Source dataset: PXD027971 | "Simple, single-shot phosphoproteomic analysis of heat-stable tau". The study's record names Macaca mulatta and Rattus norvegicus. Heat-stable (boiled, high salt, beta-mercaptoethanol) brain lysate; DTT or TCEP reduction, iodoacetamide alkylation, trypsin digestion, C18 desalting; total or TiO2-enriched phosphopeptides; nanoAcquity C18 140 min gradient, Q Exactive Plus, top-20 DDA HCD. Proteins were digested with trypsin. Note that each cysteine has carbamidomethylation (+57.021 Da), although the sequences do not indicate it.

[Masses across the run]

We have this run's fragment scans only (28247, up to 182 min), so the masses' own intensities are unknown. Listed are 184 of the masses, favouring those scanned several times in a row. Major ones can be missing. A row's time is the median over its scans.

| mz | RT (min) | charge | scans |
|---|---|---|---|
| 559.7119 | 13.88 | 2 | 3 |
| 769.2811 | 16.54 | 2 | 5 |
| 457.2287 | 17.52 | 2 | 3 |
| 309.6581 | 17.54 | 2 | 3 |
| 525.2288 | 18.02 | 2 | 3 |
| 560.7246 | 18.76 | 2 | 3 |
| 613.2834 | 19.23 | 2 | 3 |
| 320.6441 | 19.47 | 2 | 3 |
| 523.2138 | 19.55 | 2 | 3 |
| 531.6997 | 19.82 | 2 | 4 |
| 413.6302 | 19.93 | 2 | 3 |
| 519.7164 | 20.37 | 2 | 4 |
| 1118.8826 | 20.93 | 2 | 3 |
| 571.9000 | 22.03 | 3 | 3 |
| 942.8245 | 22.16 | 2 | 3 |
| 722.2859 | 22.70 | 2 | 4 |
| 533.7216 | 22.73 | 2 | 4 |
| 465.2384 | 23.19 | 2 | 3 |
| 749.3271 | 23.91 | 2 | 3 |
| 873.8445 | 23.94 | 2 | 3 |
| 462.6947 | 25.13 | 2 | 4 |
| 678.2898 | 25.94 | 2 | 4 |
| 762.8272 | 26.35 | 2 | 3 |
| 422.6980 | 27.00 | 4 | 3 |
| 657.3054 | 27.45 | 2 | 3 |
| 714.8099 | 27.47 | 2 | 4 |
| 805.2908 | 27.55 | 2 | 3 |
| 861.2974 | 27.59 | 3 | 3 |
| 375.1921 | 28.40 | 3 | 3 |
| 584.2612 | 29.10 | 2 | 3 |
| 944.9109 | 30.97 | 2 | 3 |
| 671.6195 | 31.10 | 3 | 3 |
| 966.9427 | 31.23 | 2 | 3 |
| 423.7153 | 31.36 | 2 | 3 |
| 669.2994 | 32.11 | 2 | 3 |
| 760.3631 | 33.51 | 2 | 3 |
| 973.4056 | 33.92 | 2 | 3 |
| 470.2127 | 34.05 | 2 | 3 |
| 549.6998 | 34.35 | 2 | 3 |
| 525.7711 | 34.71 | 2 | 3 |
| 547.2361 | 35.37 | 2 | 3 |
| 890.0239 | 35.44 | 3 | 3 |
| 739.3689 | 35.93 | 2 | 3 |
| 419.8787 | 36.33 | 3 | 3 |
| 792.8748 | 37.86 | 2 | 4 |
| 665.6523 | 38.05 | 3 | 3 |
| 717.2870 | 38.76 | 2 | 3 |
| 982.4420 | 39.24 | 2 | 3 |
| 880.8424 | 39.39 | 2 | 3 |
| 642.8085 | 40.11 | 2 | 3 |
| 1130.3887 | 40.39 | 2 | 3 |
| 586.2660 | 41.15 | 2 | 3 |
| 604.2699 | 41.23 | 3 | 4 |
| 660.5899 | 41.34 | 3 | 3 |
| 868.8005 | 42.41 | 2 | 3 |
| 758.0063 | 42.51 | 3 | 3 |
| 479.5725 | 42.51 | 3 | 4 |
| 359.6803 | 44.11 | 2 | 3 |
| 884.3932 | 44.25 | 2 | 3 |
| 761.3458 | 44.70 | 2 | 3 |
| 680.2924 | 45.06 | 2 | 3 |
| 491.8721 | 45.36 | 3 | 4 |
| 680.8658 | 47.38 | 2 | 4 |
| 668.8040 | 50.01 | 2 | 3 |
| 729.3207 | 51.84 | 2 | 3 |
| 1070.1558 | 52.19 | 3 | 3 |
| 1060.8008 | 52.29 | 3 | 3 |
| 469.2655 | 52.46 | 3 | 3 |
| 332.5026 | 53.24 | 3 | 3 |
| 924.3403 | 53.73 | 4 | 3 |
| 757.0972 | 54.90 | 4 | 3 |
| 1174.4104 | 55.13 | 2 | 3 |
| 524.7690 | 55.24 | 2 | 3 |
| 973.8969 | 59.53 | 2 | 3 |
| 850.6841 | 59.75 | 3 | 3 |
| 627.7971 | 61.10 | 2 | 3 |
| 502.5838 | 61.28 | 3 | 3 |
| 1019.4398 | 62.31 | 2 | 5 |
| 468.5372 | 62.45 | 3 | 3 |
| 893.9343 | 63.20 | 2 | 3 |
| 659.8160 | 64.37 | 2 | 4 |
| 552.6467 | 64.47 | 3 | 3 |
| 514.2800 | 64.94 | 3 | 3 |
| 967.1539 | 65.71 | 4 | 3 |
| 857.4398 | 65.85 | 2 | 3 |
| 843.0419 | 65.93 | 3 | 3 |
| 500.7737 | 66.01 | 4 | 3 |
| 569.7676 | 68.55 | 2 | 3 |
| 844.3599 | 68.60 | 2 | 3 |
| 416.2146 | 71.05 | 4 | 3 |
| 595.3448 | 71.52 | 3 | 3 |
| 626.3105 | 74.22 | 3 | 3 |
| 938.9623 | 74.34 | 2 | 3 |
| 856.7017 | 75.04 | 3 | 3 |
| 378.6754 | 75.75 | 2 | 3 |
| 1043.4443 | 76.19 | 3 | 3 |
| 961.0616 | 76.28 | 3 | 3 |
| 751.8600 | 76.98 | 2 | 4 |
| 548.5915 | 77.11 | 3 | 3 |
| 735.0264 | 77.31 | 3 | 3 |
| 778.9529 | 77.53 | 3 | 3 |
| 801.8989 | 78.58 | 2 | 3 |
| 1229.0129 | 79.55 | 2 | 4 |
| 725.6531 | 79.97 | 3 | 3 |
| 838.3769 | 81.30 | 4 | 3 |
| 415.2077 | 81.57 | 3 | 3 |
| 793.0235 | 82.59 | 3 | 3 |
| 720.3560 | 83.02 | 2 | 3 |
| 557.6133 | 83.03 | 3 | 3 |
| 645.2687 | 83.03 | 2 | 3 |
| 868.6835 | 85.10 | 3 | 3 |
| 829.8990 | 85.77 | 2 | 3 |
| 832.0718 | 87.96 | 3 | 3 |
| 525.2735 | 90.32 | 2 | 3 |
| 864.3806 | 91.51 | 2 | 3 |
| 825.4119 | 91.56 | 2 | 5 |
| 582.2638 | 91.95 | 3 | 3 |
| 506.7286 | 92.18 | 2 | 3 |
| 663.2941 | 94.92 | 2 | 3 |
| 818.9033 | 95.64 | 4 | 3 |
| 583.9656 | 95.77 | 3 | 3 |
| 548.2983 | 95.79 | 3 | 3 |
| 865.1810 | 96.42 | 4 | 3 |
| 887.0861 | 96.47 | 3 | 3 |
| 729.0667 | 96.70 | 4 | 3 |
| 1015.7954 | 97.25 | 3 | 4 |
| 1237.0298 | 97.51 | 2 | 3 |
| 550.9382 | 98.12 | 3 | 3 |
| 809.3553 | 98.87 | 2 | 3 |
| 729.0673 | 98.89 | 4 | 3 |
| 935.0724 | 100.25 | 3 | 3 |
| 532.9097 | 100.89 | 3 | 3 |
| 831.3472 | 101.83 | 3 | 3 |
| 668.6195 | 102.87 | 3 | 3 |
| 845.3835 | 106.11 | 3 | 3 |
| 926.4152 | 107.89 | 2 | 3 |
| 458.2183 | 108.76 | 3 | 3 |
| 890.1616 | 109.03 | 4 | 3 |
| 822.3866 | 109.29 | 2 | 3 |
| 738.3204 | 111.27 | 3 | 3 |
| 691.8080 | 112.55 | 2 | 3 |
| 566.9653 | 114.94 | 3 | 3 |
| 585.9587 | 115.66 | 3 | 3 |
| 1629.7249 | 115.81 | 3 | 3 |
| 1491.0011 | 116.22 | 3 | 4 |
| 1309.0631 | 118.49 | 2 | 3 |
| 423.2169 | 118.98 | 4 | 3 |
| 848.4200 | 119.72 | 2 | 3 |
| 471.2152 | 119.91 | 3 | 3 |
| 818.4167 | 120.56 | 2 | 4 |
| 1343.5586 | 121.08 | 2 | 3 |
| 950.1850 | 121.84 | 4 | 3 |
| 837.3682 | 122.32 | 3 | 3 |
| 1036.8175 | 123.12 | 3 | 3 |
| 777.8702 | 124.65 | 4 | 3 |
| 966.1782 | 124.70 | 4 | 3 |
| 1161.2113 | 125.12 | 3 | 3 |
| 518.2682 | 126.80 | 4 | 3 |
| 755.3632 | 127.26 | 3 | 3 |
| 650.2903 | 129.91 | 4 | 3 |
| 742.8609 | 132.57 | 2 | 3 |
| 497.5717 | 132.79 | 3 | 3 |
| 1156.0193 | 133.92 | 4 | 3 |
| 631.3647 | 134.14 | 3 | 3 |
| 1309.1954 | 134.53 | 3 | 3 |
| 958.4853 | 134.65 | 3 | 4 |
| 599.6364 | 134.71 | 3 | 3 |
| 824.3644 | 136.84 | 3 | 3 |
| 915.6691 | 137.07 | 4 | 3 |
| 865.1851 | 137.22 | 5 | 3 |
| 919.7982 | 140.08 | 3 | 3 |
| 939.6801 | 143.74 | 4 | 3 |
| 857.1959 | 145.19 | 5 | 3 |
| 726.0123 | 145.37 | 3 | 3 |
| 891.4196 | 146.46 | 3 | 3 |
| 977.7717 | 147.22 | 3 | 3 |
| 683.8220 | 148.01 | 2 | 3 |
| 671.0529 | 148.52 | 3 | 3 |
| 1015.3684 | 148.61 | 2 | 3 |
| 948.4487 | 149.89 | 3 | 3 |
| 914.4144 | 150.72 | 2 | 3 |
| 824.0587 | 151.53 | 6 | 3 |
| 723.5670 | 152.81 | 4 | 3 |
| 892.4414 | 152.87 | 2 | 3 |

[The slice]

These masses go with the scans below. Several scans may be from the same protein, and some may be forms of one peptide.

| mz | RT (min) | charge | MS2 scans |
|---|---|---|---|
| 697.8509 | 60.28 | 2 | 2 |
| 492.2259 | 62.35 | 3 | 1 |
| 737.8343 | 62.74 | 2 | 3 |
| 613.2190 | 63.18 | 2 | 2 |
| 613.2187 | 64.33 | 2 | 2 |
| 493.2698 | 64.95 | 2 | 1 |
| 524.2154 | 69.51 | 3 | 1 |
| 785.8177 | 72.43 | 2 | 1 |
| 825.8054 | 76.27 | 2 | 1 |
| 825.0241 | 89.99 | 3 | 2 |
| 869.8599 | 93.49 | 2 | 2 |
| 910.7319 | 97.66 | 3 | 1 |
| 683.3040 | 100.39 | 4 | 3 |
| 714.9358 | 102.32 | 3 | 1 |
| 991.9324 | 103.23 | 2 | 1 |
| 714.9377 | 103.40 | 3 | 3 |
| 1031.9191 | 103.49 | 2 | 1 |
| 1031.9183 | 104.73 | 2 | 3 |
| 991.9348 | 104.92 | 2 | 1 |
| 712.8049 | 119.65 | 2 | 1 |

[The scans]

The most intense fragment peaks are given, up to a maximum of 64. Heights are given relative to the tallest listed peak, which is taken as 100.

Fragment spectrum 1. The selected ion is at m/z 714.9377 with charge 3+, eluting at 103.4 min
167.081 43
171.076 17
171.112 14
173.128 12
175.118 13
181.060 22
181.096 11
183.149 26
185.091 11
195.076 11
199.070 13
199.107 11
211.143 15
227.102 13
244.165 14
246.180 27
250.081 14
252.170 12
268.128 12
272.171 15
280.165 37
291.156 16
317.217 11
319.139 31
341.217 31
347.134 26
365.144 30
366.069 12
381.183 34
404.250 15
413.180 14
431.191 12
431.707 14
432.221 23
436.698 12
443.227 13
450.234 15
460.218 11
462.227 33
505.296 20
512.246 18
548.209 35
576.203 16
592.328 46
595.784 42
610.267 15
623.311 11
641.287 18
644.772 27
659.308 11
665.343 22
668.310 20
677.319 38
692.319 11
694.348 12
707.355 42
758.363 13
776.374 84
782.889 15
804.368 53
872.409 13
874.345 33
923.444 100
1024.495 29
Annotation:
b2-H2O	199.07
y2	246.18
y3	317.22
b3-H2O	366.07
y4	404.25
y9-H3PO4²⁺	462.23
y5	505.30
b5-H2O	576.20
y6	592.33
y11²⁺	610.27
y12-H3PO4²⁺	644.77
b6-H3PO4	659.31
y7	707.36
y8-H3PO4	776.37
y8	874.35
y9-H3PO4	923.44
y10-H3PO4	1024.50
Hits:
  ESS[Phospho]PLYS[Phospho]PTFS[Phospho]DSTSAVK [leaning, 65%]
  ES[Phospho]SPLYS[Phospho]PTFS[Phospho]DSTSAVK [doubtful, 25%]
  ES[Phospho]S[Phospho]PLYSPTFS[Phospho]DSTSAVK [doubtful, 5%]

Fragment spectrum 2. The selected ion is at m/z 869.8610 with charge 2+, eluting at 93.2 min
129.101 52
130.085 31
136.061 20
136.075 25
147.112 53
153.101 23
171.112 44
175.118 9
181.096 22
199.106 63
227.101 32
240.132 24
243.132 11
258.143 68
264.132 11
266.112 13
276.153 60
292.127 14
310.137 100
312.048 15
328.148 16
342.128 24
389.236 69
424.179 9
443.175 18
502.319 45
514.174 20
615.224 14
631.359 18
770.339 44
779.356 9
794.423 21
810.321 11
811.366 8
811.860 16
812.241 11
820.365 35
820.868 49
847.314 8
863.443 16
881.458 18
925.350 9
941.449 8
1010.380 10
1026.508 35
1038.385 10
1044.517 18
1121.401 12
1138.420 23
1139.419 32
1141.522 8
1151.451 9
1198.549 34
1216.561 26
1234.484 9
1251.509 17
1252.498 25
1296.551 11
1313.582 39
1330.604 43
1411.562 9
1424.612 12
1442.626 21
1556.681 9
Annotation:
y1-H2O	129.10
y1-NH3	130.09
Y immonium	136.08
y1	147.11
a2	171.11
b2-H2O	181.10
b2	199.11
int PE	227.10
int EI	243.13
y2-H2O	258.14
y2	276.15
b3-H2O	310.14
b3	328.15
int PED	342.13
y3	389.24
b4	443.18
y4	502.32
int PEDGD	514.17
b6	615.22
y5	631.36
y13-H3PO4²⁺	770.34
y6	794.42
y13-H2O²⁺	810.32
precursor-H3PO4²⁺	820.87
y7-H3PO4	863.44
y8-H3PO4	1026.51
y9-H3PO4	1141.52
y10-H3PO4	1198.55
b11-H3PO4	1252.50
y11-H3PO4	1313.58
y11	1411.56
y12-H3PO4	1442.63
Hits:
  TPEDGDYS[Phospho]YEIIEK [confident, 99%]

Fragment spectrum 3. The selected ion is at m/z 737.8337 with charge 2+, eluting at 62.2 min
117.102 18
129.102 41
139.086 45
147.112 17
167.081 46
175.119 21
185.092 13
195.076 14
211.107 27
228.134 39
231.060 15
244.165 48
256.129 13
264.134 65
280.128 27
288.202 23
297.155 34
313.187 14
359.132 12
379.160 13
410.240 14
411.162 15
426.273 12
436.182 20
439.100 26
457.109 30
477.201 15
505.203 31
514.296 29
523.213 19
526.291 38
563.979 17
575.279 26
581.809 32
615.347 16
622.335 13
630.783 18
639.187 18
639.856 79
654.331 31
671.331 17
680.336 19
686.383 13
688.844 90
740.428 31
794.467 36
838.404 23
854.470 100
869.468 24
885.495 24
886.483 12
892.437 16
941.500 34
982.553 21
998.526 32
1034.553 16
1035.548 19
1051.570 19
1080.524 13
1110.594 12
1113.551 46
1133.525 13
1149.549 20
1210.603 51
Annotation:
y1-H2O	129.10
y1	147.11
b2-NH3	211.11
b2	228.13
y2	244.17
b3-H3PO4	297.16
y3-H3PO4	313.19
b4-H3PO4	410.24
y3	411.16
y4-H3PO4	426.27
y10-H3PO4²⁺	575.28
precursor-H3PO4²⁺	688.84
y7-H3PO4	740.43
y7	838.40
y8-H3PO4	869.47
y9-H3PO4	982.55
y9	1080.52
b10-H3PO4	1133.53
y10-H3PO4	1149.55
Hits:
  VQS[Phospho]LEGEKLS[Phospho]PK [confident, 99%]

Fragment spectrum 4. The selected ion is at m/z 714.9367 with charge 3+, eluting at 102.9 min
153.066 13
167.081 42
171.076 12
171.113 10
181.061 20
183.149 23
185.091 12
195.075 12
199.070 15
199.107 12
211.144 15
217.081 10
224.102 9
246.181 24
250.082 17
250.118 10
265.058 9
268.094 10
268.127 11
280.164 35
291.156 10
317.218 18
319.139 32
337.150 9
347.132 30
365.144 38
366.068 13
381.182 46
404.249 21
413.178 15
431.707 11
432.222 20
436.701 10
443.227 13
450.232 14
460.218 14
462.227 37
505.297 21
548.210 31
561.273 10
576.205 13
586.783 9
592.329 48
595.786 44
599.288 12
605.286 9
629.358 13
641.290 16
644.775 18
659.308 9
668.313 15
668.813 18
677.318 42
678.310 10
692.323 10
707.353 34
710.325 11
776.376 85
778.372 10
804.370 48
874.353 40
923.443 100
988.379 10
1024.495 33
Annotation:
b2-H2O	199.07
b2	217.08
y2	246.18
y3	317.22
b3-H2O	366.07
y4	404.25
y9-H3PO4²⁺	462.23
y5	505.30
y11-H3PO4²⁺	561.27
b5-H2O	576.21
y6	592.33
y12-H3PO4²⁺	644.78
b6-H3PO4	659.31
y7	707.35
y8-H3PO4	776.38
y8	874.35
y9-H3PO4	923.44
y10-H3PO4	1024.50
Hits:
  ESS[Phospho]PLYS[Phospho]PTFS[Phospho]DSTSAVK [fairly confident, 95%]

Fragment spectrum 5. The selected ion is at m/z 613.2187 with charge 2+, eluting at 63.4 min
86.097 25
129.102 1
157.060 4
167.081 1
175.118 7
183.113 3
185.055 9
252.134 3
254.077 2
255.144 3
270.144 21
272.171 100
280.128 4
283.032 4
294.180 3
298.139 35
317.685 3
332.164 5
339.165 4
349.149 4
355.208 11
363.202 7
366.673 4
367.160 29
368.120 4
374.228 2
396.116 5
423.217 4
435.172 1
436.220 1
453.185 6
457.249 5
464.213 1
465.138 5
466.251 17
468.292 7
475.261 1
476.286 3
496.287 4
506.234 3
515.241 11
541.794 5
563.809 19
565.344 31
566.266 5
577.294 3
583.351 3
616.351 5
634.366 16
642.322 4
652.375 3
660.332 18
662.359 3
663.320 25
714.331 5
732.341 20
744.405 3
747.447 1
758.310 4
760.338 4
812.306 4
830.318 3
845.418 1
Annotation:
L/I immonium	86.10
y1	175.12
b2-H3PO4	185.06
y2-NH3	255.14
y2	272.17
b2	283.03
b3-H3PO4	298.14
y5²⁺	332.16
y3-H3PO4	355.21
y6-H3PO4²⁺	366.67
a3	368.12
b3	396.12
y7-H3PO4²⁺	423.22
y3-H2O	435.17
y3	453.19
b4-H3PO4	465.14
y4-H3PO4	468.29
y5-H3PO4	565.34
y4	566.27
y5	663.32
y6-H3PO4	732.34
y6-H2O	812.31
y6	830.32
y7-H3PO4	845.42
Hits:
  S[Phospho]DIS[Phospho]PLT[Phospho]PR [fairly confident, 95%]

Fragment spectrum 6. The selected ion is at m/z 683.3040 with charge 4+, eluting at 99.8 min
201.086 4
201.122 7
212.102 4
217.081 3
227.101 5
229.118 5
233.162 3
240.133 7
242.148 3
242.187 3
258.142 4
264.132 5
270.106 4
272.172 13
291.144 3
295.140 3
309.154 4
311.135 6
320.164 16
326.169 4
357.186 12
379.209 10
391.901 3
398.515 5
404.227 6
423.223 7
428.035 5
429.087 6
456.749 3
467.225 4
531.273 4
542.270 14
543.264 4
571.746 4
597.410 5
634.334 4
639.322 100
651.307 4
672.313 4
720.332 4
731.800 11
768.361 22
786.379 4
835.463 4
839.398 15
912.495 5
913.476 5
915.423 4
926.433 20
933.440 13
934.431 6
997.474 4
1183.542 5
Annotation:
int AE	201.09
int ID-CO	201.12
int EP	227.10
int ID	229.12
b2-H2O	240.13
b2	258.14
y5²⁺	320.16
int PID	326.17
y3	379.21
int PPID	423.22
y4	542.27
b11-H3PO4²⁺	571.75
y5	639.32
y6	768.36
y7	839.40
y8	926.43
y9	997.47
y11	1183.54
Hits:
  EKTAACHTSSS[Phospho]PPIDAASAEPYGFR [tentative, 55%]
  EKTAACHTSS[Phospho]SPPIDAASAEPYGFR [doubtful, 10%]
  EKTAACHTS[Phospho]SSPPIDAASAEPYGFR [doubtful, 10%]
  EKTAACHT[Phospho]SSSPPIDAASAEPYGFR [doubtful, 5%]

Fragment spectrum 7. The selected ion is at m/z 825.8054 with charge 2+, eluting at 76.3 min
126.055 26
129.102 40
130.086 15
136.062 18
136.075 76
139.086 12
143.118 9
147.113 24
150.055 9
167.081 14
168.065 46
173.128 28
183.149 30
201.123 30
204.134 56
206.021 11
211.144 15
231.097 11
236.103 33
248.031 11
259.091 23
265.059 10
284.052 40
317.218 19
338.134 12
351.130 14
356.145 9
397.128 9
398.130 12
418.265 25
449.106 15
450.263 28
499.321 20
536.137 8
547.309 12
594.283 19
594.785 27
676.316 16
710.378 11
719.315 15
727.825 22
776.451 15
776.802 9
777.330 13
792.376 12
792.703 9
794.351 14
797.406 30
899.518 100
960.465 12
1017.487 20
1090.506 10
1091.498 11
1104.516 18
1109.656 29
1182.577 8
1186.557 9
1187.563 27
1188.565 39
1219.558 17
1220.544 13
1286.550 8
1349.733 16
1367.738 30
Annotation:
y1-H2O	129.10
y1-NH3	130.09
Y immonium	136.08
y1	147.11
b2-H3PO4	167.08
y2	204.13
b2	265.06
y3	317.22
y4	418.27
b4-H3PO4	449.11
b5-H3PO4	536.14
y5	547.31
y6	710.38
y7	797.41
y8	960.47
y9	1017.49
y10	1104.52
y11	1219.56
Hits:
  S[Phospho]PS[Phospho]DSGYSYETIGK [confident, 99%]

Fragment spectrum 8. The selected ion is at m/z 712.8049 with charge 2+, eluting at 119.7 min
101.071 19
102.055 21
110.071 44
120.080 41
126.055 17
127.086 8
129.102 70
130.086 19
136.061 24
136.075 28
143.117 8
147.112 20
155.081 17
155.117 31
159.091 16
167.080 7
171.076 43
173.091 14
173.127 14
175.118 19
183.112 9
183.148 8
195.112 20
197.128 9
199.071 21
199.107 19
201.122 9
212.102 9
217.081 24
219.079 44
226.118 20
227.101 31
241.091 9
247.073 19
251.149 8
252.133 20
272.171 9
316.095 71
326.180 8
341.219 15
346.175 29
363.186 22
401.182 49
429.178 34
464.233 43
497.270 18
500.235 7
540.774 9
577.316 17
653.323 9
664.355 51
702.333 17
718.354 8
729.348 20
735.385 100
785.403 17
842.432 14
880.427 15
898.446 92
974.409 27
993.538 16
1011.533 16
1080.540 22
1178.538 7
Annotation:
E immonium	102.06
y1-H2O	129.10
y1-NH3	130.09
Y immonium	136.08
y1	147.11
int SL-CO	173.13
int SL-H2O	183.11
int SE-H2O	199.07
int SL	201.12
int SE	217.08
a2	219.08
b2	247.07
b3-H3PO4	316.10
y3	363.19
b4-H3PO4	429.18
y4	464.23
y10-H3PO4²⁺	540.77
y5	577.32
y6	664.36
y7-NH3	718.35
y7	735.39
y8	898.45
y9	1011.53
y10	1178.54
Hits:
  DMS[Phospho]LYASLTSEK [confident, 99%]

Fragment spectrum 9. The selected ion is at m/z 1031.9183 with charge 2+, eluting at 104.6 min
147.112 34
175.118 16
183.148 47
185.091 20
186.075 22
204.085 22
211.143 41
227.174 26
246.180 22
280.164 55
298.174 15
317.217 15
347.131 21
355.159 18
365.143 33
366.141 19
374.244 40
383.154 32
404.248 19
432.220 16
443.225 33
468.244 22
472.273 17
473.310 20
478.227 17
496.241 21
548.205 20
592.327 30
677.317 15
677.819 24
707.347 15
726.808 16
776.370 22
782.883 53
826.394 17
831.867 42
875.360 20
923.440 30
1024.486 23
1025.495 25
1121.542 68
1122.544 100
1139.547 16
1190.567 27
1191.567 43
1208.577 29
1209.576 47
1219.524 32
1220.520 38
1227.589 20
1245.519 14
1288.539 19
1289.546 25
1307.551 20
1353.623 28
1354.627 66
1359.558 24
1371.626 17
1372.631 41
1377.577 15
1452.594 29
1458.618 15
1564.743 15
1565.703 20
Relative to scan 4, this peptide measures about 79.97 Da lighter. Recurring here: scan 4's y2, y3, y4, y6 and y7.
Annotation:
y1	147.11
y2	246.18
y3	317.22
b4-H3PO4	383.15
y4	404.25
b5-H3PO4	496.24
y6	592.33
y7	707.35
y8-H3PO4	776.37
y15-NH3²⁺	831.87
y9-H3PO4	923.44
y10-H3PO4	1024.49
y10-H3PO4+i	1025.50
y11-H3PO4	1121.54
y12-H3PO4	1208.58
y11	1219.52
y11+i	1220.52
y12-H2O	1288.54
y12-H2O+i	1289.55
y13-H3PO4	1371.63
y13-NH3	1452.59
Hits:
  ESS[Phospho]PLYSPTFS[Phospho]DSTSAVK [leaning, 70%]
  ES[Phospho]SPLYSPTFS[Phospho]DSTSAVK [doubtful, 15%]
  ESSPLYS[Phospho]PTFS[Phospho]DSTSAVK [doubtful, 5%]

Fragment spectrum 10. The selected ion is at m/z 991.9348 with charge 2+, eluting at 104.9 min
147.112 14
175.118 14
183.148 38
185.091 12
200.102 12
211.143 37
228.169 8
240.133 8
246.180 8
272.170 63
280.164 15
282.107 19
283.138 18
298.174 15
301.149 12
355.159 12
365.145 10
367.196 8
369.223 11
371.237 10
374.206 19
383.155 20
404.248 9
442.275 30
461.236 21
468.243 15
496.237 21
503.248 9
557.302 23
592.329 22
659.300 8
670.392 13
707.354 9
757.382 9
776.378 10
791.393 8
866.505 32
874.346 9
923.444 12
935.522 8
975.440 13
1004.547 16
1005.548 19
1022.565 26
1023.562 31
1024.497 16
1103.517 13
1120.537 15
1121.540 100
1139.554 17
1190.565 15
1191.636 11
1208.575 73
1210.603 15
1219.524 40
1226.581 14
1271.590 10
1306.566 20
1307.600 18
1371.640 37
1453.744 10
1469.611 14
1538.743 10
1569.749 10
Against scan 4, the neutral mass is about 159.93 Da lighter. Shared peaks include scan 4's y2, y4, y6, y7 and y8.
Annotation:
y1	147.11
y2-H2O	228.17
y2	246.18
int SPL-H2O	280.16
int SPL	298.17
int PLY	374.21
b4-H2O	383.16
y4	404.25
int SPLY	461.24
b5-H2O	496.24
y6	592.33
b6-H2O	659.30
y7	707.35
y8-H3PO4	776.38
y15-H3PO4²⁺	791.39
y8	874.35
y9-H3PO4	923.44
y10-H3PO4	1024.50
y11-H3PO4	1121.54
y12-H3PO4	1208.58
y11	1219.52
y13-H3PO4	1371.64
y13	1469.61
Hits:
  ESSPLYSPTFS[Phospho]DSTSAVK [confident, 99%]

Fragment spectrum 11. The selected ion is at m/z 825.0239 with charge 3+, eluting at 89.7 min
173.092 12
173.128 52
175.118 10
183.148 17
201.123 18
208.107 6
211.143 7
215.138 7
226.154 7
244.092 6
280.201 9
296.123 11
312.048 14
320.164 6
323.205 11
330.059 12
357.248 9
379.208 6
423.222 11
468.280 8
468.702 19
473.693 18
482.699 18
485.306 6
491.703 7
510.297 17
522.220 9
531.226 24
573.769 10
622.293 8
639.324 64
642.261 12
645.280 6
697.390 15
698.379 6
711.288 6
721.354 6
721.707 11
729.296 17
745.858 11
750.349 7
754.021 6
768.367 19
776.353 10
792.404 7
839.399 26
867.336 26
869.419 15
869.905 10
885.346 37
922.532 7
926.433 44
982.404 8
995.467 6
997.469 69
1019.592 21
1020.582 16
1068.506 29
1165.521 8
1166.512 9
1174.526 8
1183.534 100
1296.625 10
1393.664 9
Annotation:
b2	173.09
y1	175.12
int PI-CO	183.15
int PI	211.14
y5²⁺	320.16
y3	379.21
int PPID	423.22
b10-H3PO4²⁺	491.70
y5-NH3	622.29
y5	639.32
b6	642.26
b7-H2O	711.29
b7	729.30
y14²⁺	745.86
y6-H2O	750.35
y6	768.37
y7	839.40
b9-H3PO4	885.35
y8	926.43
b10-H3PO4	982.40
y9	997.47
y10	1068.51
y11-H2O	1165.52
y11-NH3	1166.51
y11	1183.53
y12	1296.63
y13	1393.66
Hits:
  TAACHTSSS[Phospho]PPIDAASAEPYGFR [leaning, 65%]
  TAACHTSS[Phospho]SPPIDAASAEPYGFR [doubtful, 30%]

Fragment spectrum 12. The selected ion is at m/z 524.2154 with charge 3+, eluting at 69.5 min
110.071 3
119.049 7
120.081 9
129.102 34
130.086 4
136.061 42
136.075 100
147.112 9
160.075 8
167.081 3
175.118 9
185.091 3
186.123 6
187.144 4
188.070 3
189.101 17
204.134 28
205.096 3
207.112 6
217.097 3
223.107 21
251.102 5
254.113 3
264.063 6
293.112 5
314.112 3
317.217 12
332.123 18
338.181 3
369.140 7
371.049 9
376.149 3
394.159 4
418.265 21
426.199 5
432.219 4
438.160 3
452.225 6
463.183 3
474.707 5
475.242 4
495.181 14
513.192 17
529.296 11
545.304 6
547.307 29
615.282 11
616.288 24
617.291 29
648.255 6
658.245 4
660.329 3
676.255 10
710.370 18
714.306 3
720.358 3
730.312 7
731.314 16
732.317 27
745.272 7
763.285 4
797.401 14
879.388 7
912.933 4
Against scan 7, the neutral mass is about 79.97 Da lighter. Recurring here: that scan's y1, y2, y3, y4, y5, y6 and y7.
Annotation:
y1-H2O	129.10
y1-NH3	130.09
Y immonium	136.08
y1	147.11
b2-H3PO4	167.08
y2-H2O	186.12
y2	204.13
b3-H3PO4	254.11
y3	317.22
b4-H3PO4	369.14
int YET-H2O	376.15
int YET	394.16
y4	418.27
b6-H3PO4	513.19
y5-H2O	529.30
y5	547.31
b7-H3PO4	676.26
y6	710.37
b8-H3PO4	763.29
y7	797.40
Hits:
  S[Phospho]PSDSGYSYETIGK [tentative, 60%]
  SPS[Phospho]DSGYSYETIGK [doubtful, 25%]
  SPSDS[Phospho]GYSYETIGK [doubtful, 10%]

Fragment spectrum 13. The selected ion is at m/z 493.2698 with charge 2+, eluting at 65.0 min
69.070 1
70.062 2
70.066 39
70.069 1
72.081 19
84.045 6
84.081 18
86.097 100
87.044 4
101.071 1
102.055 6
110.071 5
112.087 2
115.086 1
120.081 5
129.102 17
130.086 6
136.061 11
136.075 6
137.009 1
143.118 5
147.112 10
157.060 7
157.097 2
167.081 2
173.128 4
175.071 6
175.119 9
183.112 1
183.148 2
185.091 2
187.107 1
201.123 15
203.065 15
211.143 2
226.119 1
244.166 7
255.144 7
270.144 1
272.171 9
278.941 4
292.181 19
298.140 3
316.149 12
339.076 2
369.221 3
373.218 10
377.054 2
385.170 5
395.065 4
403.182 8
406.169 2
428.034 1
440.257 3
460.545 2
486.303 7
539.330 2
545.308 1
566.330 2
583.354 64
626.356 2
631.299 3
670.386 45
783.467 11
Annotation:
P immonium	70.07
L/I immonium	86.10
R-NH3 immonium	112.09
int SP-CO	157.10
int SP-H2O	167.08
int IS-CO	173.13
a2	175.07
y1	175.12
int IS-H2O	183.11
int PL-CO	183.15
int SP	185.09
int IS	201.12
b2	203.07
int PL	211.14
y2-NH3	255.14
y2	272.17
y5²⁺	292.18
b3-H2O	298.14
b3	316.15
y3	373.22
b4-H2O	385.17
b4	403.18
y4	486.30
y5-NH3	566.33
y5	583.35
y6	670.39
y7	783.47
Hits:
  SDISPLTPR [confident, 99%]

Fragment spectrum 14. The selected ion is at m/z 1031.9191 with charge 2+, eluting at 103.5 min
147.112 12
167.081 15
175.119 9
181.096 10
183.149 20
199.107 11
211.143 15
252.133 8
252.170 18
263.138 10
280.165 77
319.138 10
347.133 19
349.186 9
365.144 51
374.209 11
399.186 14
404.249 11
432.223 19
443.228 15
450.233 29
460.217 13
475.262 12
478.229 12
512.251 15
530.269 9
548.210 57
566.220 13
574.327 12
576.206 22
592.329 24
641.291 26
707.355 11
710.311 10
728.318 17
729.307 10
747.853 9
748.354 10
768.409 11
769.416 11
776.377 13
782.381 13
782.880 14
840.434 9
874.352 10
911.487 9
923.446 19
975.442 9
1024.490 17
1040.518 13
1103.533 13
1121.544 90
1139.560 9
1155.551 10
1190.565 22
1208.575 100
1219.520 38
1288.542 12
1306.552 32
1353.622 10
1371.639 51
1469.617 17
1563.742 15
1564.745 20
Relative to scan 4, this peptide measures about 79.96 Da lighter. Shared peaks include that scan's y4, y6, y7 and y8.
Annotation:
y1	147.11
int PLY	374.21
y4	404.25
b5-H2O	576.21
y6	592.33
y7	707.36
y8-H3PO4	776.38
y8	874.35
y9-H3PO4	923.45
y10-H3PO4	1024.49
y11-H3PO4	1121.54
y12-H3PO4	1208.58
y11	1219.52
y12-H2O	1288.54
y12	1306.55
y13-H3PO4	1371.64
y13	1469.62
Hits:
  ESS[Phospho]PLYSPTFS[Phospho]DSTSAVK [leaning, 75%]
  ES[Phospho]SPLYSPTFS[Phospho]DSTSAVK [doubtful, 25%]

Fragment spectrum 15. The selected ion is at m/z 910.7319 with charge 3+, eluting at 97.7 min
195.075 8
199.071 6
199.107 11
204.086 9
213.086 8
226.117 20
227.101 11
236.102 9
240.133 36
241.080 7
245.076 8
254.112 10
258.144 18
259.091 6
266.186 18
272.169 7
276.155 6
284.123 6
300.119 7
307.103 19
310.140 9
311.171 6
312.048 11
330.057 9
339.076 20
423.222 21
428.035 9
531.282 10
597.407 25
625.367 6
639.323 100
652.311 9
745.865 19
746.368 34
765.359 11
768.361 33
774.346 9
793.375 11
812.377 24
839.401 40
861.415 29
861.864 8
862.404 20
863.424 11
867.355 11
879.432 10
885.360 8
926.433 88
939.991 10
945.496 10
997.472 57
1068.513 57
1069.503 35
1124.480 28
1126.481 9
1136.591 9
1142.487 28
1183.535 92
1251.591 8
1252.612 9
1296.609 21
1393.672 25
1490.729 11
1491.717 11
Annotation:
int EP-CO	199.11
int EP	227.10
b2-H2O	240.13
b2	258.14
int PPID	423.22
y5	639.32
y14²⁺	745.87
y6	768.36
y7	839.40
b16²⁺	867.36
y8	926.43
y9	997.47
y10	1068.51
b11-H3PO4	1142.49
y11	1183.54
y12	1296.61
y13	1393.67
y14	1490.73
Hits:
  EKT[Phospho]AACHTSSSPPIDAASAEPYGFR [doubtful, 35%]
  EKTAACHTSSS[Phospho]PPIDAASAEPYGFR [doubtful, 30%]
  EKTAACHTS[Phospho]SSPPIDAASAEPYGFR [doubtful, 10%]
  EKTAACHTSS[Phospho]SPPIDAASAEPYGFR [doubtful, 10%]

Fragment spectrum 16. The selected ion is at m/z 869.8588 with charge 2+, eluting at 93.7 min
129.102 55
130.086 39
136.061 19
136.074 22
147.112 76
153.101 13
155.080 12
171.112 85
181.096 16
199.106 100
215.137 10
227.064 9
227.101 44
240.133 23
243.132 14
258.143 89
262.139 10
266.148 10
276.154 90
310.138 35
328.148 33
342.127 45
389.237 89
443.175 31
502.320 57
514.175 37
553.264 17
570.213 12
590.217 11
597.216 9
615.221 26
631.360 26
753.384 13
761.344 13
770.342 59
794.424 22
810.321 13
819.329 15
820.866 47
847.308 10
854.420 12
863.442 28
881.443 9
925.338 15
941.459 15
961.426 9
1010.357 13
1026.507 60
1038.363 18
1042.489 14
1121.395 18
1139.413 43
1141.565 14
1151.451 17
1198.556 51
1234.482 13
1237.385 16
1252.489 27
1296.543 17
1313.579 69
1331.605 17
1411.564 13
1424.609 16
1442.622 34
The same precursor as scan 2. Shared peaks include that scan's b6, y1, y2, y3, y4, y5, y6 and y11.
Annotation:
y1-H2O	129.10
y1-NH3	130.09
Y immonium	136.07
y1	147.11
a2	171.11
b2-H2O	181.10
b2	199.11
int EI-CO	215.14
int PE	227.10
int EI	243.13
y2-H2O	258.14
y2	276.15
b3-H2O	310.14
b3	328.15
int PED	342.13
y3	389.24
b4	443.18
y4	502.32
int PEDGD	514.18
b6-H2O	597.22
b6	615.22
y5	631.36
y13-H3PO4²⁺	770.34
y6	794.42
y13-H2O²⁺	810.32
y13²⁺	819.33
precursor-H3PO4²⁺	820.87
b8-H3PO4	847.31
y7-H3PO4	863.44
y7	961.43
y8-H3PO4	1026.51
b10-H3PO4	1139.41
y10-H3PO4	1198.56
b10	1237.39
b11-H3PO4	1252.49
y10	1296.54
y11-H3PO4	1313.58
y11	1411.56
y12-H3PO4	1442.62
Hits:
  TPEDGDYS[Phospho]YEIIEK [confident, 99%]

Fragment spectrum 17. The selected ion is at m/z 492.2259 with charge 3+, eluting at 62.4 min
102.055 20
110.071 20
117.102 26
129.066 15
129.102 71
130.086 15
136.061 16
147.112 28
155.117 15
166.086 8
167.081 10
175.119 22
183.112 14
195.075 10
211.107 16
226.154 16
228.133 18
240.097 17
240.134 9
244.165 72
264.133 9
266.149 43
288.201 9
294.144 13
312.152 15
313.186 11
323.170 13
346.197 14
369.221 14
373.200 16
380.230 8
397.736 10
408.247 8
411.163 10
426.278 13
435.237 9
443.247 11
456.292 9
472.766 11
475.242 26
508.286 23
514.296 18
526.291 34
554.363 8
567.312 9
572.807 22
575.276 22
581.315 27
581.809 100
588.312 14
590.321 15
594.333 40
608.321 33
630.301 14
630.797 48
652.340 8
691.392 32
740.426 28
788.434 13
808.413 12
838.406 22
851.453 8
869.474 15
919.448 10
Same neutral mass as scan 3, in a different charge state and at about the same time. Recurring here: that scan's b2, y1, y2, y3 and y7.
Annotation:
E immonium	102.06
y1-H2O	129.10
y1-NH3	130.09
y1	147.11
b2-NH3	211.11
y2-H2O	226.15
b2	228.13
y2	244.17
y3-H3PO4	313.19
y3	411.16
y8-H3PO4²⁺	435.24
y5-H3PO4	554.36
y10-H3PO4²⁺	575.28
y5	652.34
y7-H3PO4	740.43
y7	838.41
y8-H3PO4	869.47
Hits:
  VQS[Phospho]LEGEKLS[Phospho]PK [confident, 99%]

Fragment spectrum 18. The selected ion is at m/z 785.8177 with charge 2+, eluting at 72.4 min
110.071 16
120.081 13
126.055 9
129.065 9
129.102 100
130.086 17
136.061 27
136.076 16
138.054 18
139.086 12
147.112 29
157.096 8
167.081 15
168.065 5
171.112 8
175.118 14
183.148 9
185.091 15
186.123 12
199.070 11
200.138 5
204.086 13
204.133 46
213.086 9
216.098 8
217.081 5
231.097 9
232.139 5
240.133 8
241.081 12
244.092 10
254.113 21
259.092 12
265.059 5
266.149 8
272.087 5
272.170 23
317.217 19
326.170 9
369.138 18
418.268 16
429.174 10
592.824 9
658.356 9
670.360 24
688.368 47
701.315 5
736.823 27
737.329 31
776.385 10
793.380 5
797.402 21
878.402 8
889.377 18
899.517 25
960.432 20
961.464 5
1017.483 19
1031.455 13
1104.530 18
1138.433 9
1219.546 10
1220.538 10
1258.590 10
Against scan 7, this peptide measures about 79.98 Da lighter. Shared peaks include scan 7's b2, y1, y2, y3, y4, y7, y9 and y11.
Annotation:
y1-H2O	129.10
y1-NH3	130.09
Y immonium	136.08
y1	147.11
b2-H3PO4	167.08
y2-H2O	186.12
y2	204.13
b3-H3PO4	254.11
b2	265.06
y3	317.22
b4-H3PO4	369.14
y4	418.27
precursor-H3PO4²⁺	736.82
precursor-H3PO4²⁺+i	737.33
y7	797.40
y9	1017.48
y11	1219.55
Hits:
  S[Phospho]PSDSGYSYETIGK [leaning, 75%]
  SPS[Phospho]DSGYSYETIGK [doubtful, 25%]

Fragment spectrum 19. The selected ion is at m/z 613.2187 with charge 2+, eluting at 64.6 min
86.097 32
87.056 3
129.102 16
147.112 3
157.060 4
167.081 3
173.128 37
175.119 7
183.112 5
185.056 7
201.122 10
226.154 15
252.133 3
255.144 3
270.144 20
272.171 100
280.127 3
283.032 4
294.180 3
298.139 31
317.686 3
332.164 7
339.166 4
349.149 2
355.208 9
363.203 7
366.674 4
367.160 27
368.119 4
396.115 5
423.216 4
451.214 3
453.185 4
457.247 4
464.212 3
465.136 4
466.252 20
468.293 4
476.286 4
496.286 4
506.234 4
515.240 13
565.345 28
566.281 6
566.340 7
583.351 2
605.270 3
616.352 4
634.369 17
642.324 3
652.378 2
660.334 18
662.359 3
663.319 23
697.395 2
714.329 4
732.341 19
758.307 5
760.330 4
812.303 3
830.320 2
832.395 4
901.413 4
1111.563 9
The same precursor as scan 5. The peaks in common include that scan's b2, b3, y1, y2, y3, y5, y5²⁺ and y6.
Annotation:
L/I immonium	86.10
y1	175.12
b2-H3PO4	185.06
y2-NH3	255.14
y2	272.17
b2	283.03
b3-H3PO4	298.14
y5²⁺	332.16
y3-H3PO4	355.21
y6-H3PO4²⁺	366.67
a3	368.12
b3	396.12
y7-H3PO4²⁺	423.22
y3	453.19
b4-H3PO4	465.14
y4-H3PO4	468.29
y5-H3PO4	565.35
y5	663.32
y6-H3PO4	732.34
y6-H2O	812.30
y6	830.32
Hits:
  S[Phospho]DIS[Phospho]PLT[Phospho]PR [fairly confident, 95%]

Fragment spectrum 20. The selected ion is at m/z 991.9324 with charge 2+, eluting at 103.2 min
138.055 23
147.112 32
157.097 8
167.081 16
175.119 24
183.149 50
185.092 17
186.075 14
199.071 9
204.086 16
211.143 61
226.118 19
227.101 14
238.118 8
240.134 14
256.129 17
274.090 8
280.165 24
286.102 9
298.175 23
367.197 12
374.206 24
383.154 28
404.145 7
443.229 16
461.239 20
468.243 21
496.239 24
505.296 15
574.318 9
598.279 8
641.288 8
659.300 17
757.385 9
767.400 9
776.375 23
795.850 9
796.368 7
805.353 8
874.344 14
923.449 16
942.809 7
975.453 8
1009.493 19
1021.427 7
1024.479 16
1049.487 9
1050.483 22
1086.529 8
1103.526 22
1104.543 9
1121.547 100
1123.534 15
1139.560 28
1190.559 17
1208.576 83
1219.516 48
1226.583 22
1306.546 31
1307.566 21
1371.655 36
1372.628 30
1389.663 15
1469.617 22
The same precursor as scan 10, but 2 min earlier. A modification may sit on another residue here, which would move the fragments between the two sites. Recurring here: scan 10's y1, y8, y11 and y13.
Annotation:
y1	147.11
int SP-CO	157.10
int SP-H2O	167.08
int PL-CO	183.15
int SP	185.09
b2-H2O	199.07
int PL	211.14
int SPL-H2O	280.17
b3-H2O	286.10
int SPL	298.18
int PLY	374.21
b4-H2O	383.15
int SPLY	461.24
b5-H2O	496.24
y5	505.30
y6-H3PO4	574.32
b6-H2O	659.30
y8-H3PO4	776.38
y8	874.34
y9-H3PO4	923.45
y9	1021.43
y10-H3PO4	1024.48
y11-H3PO4	1121.55
y12-H3PO4	1208.58
y11	1219.52
y12	1306.55
y13-H3PO4	1371.66
y13	1469.62
Hits:
  ESSPLYSPTFSDS[Phospho]TSAVK [fairly confident, 85%]
  ESSPLYSPTFS[Phospho]DSTSAVK [doubtful, 5%]
  ESSPLYSPTFSDSTS[Phospho]AVK [doubtful, 5%]

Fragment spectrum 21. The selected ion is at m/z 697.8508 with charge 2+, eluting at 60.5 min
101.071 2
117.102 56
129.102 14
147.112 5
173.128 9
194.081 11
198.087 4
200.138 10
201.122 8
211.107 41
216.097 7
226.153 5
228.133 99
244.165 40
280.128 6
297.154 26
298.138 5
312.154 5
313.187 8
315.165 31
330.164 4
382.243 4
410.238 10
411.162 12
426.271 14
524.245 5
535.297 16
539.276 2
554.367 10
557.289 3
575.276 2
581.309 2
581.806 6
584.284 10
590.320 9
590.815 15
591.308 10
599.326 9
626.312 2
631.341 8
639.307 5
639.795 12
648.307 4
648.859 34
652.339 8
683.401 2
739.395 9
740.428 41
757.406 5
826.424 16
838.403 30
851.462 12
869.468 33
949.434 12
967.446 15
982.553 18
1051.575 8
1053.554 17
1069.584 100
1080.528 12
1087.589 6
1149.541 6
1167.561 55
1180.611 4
Against scan 3, the neutral mass is about 79.97 Da lighter. Recurring here: scan 3's b2, y1, y2, y3, y7 and y9.
Annotation:
Q immonium	101.07
y1-H2O	129.10
y1	147.11
int SL-CO	173.13
int QS-H2O	198.09
a2	200.14
int SL	201.12
b2-NH3	211.11
int QS	216.10
y2-H2O	226.15
b2	228.13
y2	244.17
b3-H2O	297.15
b3-NH3	298.14
int SLE-H2O	312.15
y3-H3PO4	313.19
b3	315.17
int SLE	330.16
b4-H2O	410.24
y3	411.16
y4-H3PO4	426.27
y4	524.25
y10-H3PO4²⁺	535.30
b5-H2O	539.28
y5-H3PO4	554.37
b5	557.29
y10-H2O²⁺	575.28
y10²⁺	584.28
y11-H3PO4²⁺	599.33
y11-H2O²⁺	639.31
y11-NH3²⁺	639.80
y11²⁺	648.31
precursor-H3PO4²⁺	648.86
y5	652.34
y6-H3PO4	683.40
y7-H3PO4	740.43
y7	838.40
y8-H3PO4	869.47
y8-H2O	949.43
y8	967.45
y9-H3PO4	982.55
b10-H3PO4	1053.55
y10-H3PO4	1069.58
y9	1080.53
y10-H2O	1149.54
y10	1167.56
Hits:
  VQSLEGEKLS[Phospho]PK [confident, 99%]

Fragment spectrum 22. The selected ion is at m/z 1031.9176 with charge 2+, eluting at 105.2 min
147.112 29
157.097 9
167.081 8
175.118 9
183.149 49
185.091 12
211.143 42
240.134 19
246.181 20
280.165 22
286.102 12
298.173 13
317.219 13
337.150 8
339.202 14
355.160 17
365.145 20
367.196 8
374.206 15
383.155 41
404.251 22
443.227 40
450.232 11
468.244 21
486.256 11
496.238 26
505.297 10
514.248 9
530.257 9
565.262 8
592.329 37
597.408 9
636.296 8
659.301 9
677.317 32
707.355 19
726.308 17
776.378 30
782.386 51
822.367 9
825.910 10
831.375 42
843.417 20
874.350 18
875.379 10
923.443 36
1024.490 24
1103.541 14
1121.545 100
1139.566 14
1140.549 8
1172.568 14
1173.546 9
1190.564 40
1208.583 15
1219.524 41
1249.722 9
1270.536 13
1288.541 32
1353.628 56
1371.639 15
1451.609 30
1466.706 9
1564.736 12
Against scan 10, this peptide measures about 79.97 Da heavier. Shared peaks include scan 10's y1, y2, y4, y6, y7, y8 and y11.
Annotation:
y1	147.11
int SP-CO	157.10
int SP-H2O	167.08
int PL-CO	183.15
int SP	185.09
int PL	211.14
y2	246.18
int SPL-H2O	280.17
b3-H2O	286.10
int SPL	298.17
y3	317.22
int PLY	374.21
b4-H2O	383.16
y4	404.25
a5	486.26
b5-H2O	496.24
y5	505.30
b5	514.25
y6	592.33
b6-H2O	659.30
b6	677.32
y7	707.36
y13-H3PO4²⁺	726.31
y8-H3PO4	776.38
y15-H3PO4²⁺	831.38
y8	874.35
y9-H3PO4	923.44
y10-H3PO4	1024.49
y11-H3PO4	1121.55
y11	1219.52
y12-H3PO4	1288.54
y13-H3PO4	1451.61
Hits:
  ESSPLYS[Phospho]PTFS[Phospho]DSTSAVK [confident, 99%]

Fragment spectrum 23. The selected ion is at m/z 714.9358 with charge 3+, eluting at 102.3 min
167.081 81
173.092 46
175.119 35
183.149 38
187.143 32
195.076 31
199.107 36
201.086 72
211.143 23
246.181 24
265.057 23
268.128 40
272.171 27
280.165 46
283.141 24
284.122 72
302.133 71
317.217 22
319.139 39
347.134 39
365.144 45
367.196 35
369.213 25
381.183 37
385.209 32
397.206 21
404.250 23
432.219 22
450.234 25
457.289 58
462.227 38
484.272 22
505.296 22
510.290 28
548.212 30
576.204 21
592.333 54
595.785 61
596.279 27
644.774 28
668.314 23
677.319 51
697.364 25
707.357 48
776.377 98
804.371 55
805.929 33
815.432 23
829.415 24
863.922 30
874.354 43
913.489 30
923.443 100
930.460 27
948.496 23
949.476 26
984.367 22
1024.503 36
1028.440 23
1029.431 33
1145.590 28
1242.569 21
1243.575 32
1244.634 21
Same precursor as scan 4. Shared peaks include scan 4's y2, y3, y4, y5, y6, y7 and y8.
Annotation:
y2	246.18
y3	317.22
y4	404.25
y9-H3PO4²⁺	462.23
y5	505.30
b5-H2O	576.20
y6	592.33
y12-H3PO4²⁺	644.77
y7	707.36
y8-H3PO4	776.38
y8	874.35
y9-H3PO4	923.44
y10-H3PO4	1024.50
Hits:
  ESS[Phospho]PLYS[Phospho]PTFS[Phospho]DSTSAVK [leaning, 75%]
  ES[Phospho]SPLYS[Phospho]PTFS[Phospho]DSTSAVK [doubtful, 15%]

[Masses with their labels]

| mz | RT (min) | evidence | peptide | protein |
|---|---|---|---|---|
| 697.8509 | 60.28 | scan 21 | VQSLEGEKLS[Phospho]PK | Microtubule-associated protein 1B (G7MU92) |
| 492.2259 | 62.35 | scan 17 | VQS[Phospho]LEGEKLS[Phospho]PK | Microtubule-associated protein 1B (G7MU92) |
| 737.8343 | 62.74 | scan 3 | VQS[Phospho]LEGEKLS[Phospho]PK | Microtubule-associated protein 1B (G7MU92) |
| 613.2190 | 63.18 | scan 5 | S[Phospho]DIS[Phospho]PLT[Phospho]PR | Microtubule-associated protein 1B (G7MU92) |
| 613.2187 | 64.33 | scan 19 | S[Phospho]DIS[Phospho]PLT[Phospho]PR | Microtubule-associated protein 1B (G7MU92) |
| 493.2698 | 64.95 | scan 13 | SDISPLTPR | Microtubule-associated protein 1B (G7MU92) |
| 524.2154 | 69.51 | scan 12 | S[Phospho]PSDSGYSYETIGK (site uncertain) | Microtubule-associated protein 1B (G7MU92) |
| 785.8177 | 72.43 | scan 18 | S[Phospho]PSDSGYSYETIGK (site uncertain) | Microtubule-associated protein 1B (G7MU92) |
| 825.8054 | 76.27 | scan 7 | S[Phospho]PS[Phospho]DSGYSYETIGK | Microtubule-associated protein 1B (G7MU92) |
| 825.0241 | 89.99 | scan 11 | TAACHTSSS[Phospho]PPIDAASAEPYGFR (site uncertain) | Microtubule-associated protein 1B (G7MU92) |
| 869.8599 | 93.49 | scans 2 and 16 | TPEDGDYS[Phospho]YEIIEK | Microtubule-associated protein 1B (G7MU92) |
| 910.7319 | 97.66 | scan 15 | EKT[Phospho]AACHTSSSPPIDAASAEPYGFR (site uncertain) | Microtubule-associated protein 1B (G7MU92) |
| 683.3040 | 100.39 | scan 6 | EKTAACHTSSS[Phospho]PPIDAASAEPYGFR (site uncertain) | Microtubule-associated protein 1B (G7MU92) |
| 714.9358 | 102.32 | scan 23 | ESS[Phospho]PLYS[Phospho]PTFS[Phospho]DSTSAVK (site uncertain) | Microtubule-associated protein 1B (G7MU92) |
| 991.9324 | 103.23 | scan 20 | ESSPLYSPTFSDS[Phospho]TSAVK (site uncertain) | Microtubule-associated protein 1B (G7MU92) |
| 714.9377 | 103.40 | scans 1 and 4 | ESS[Phospho]PLYS[Phospho]PTFS[Phospho]DSTSAVK | Microtubule-associated protein 1B (G7MU92) |
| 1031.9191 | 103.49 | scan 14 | ESS[Phospho]PLYSPTFS[Phospho]DSTSAVK (site uncertain) | Microtubule-associated protein 1B (G7MU92) |
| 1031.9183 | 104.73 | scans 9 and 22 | ESSPLYS[Phospho]PTFS[Phospho]DSTSAVK | Microtubule-associated protein 1B (G7MU92) |
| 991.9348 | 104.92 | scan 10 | ESSPLYSPTFS[Phospho]DSTSAVK | Microtubule-associated protein 1B (G7MU92) |
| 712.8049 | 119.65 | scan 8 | DMS[Phospho]LYASLTSEK | Microtubule-associated protein 1B (G7MU92) |

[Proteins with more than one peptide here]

- Scans 1, 2, 3, 4, 5, 6, 7, 8, 9, 10, 11, 12, 13, 14, 15, 16, 17, 18, 19, 20, 21, 22 and 23: 8 peptides of Microtubule-associated protein 1B (EGK_16567, G7MU92). These scans cover residues 1758-1833, 1915-1928 and 1932-1945 of its 2468 residues.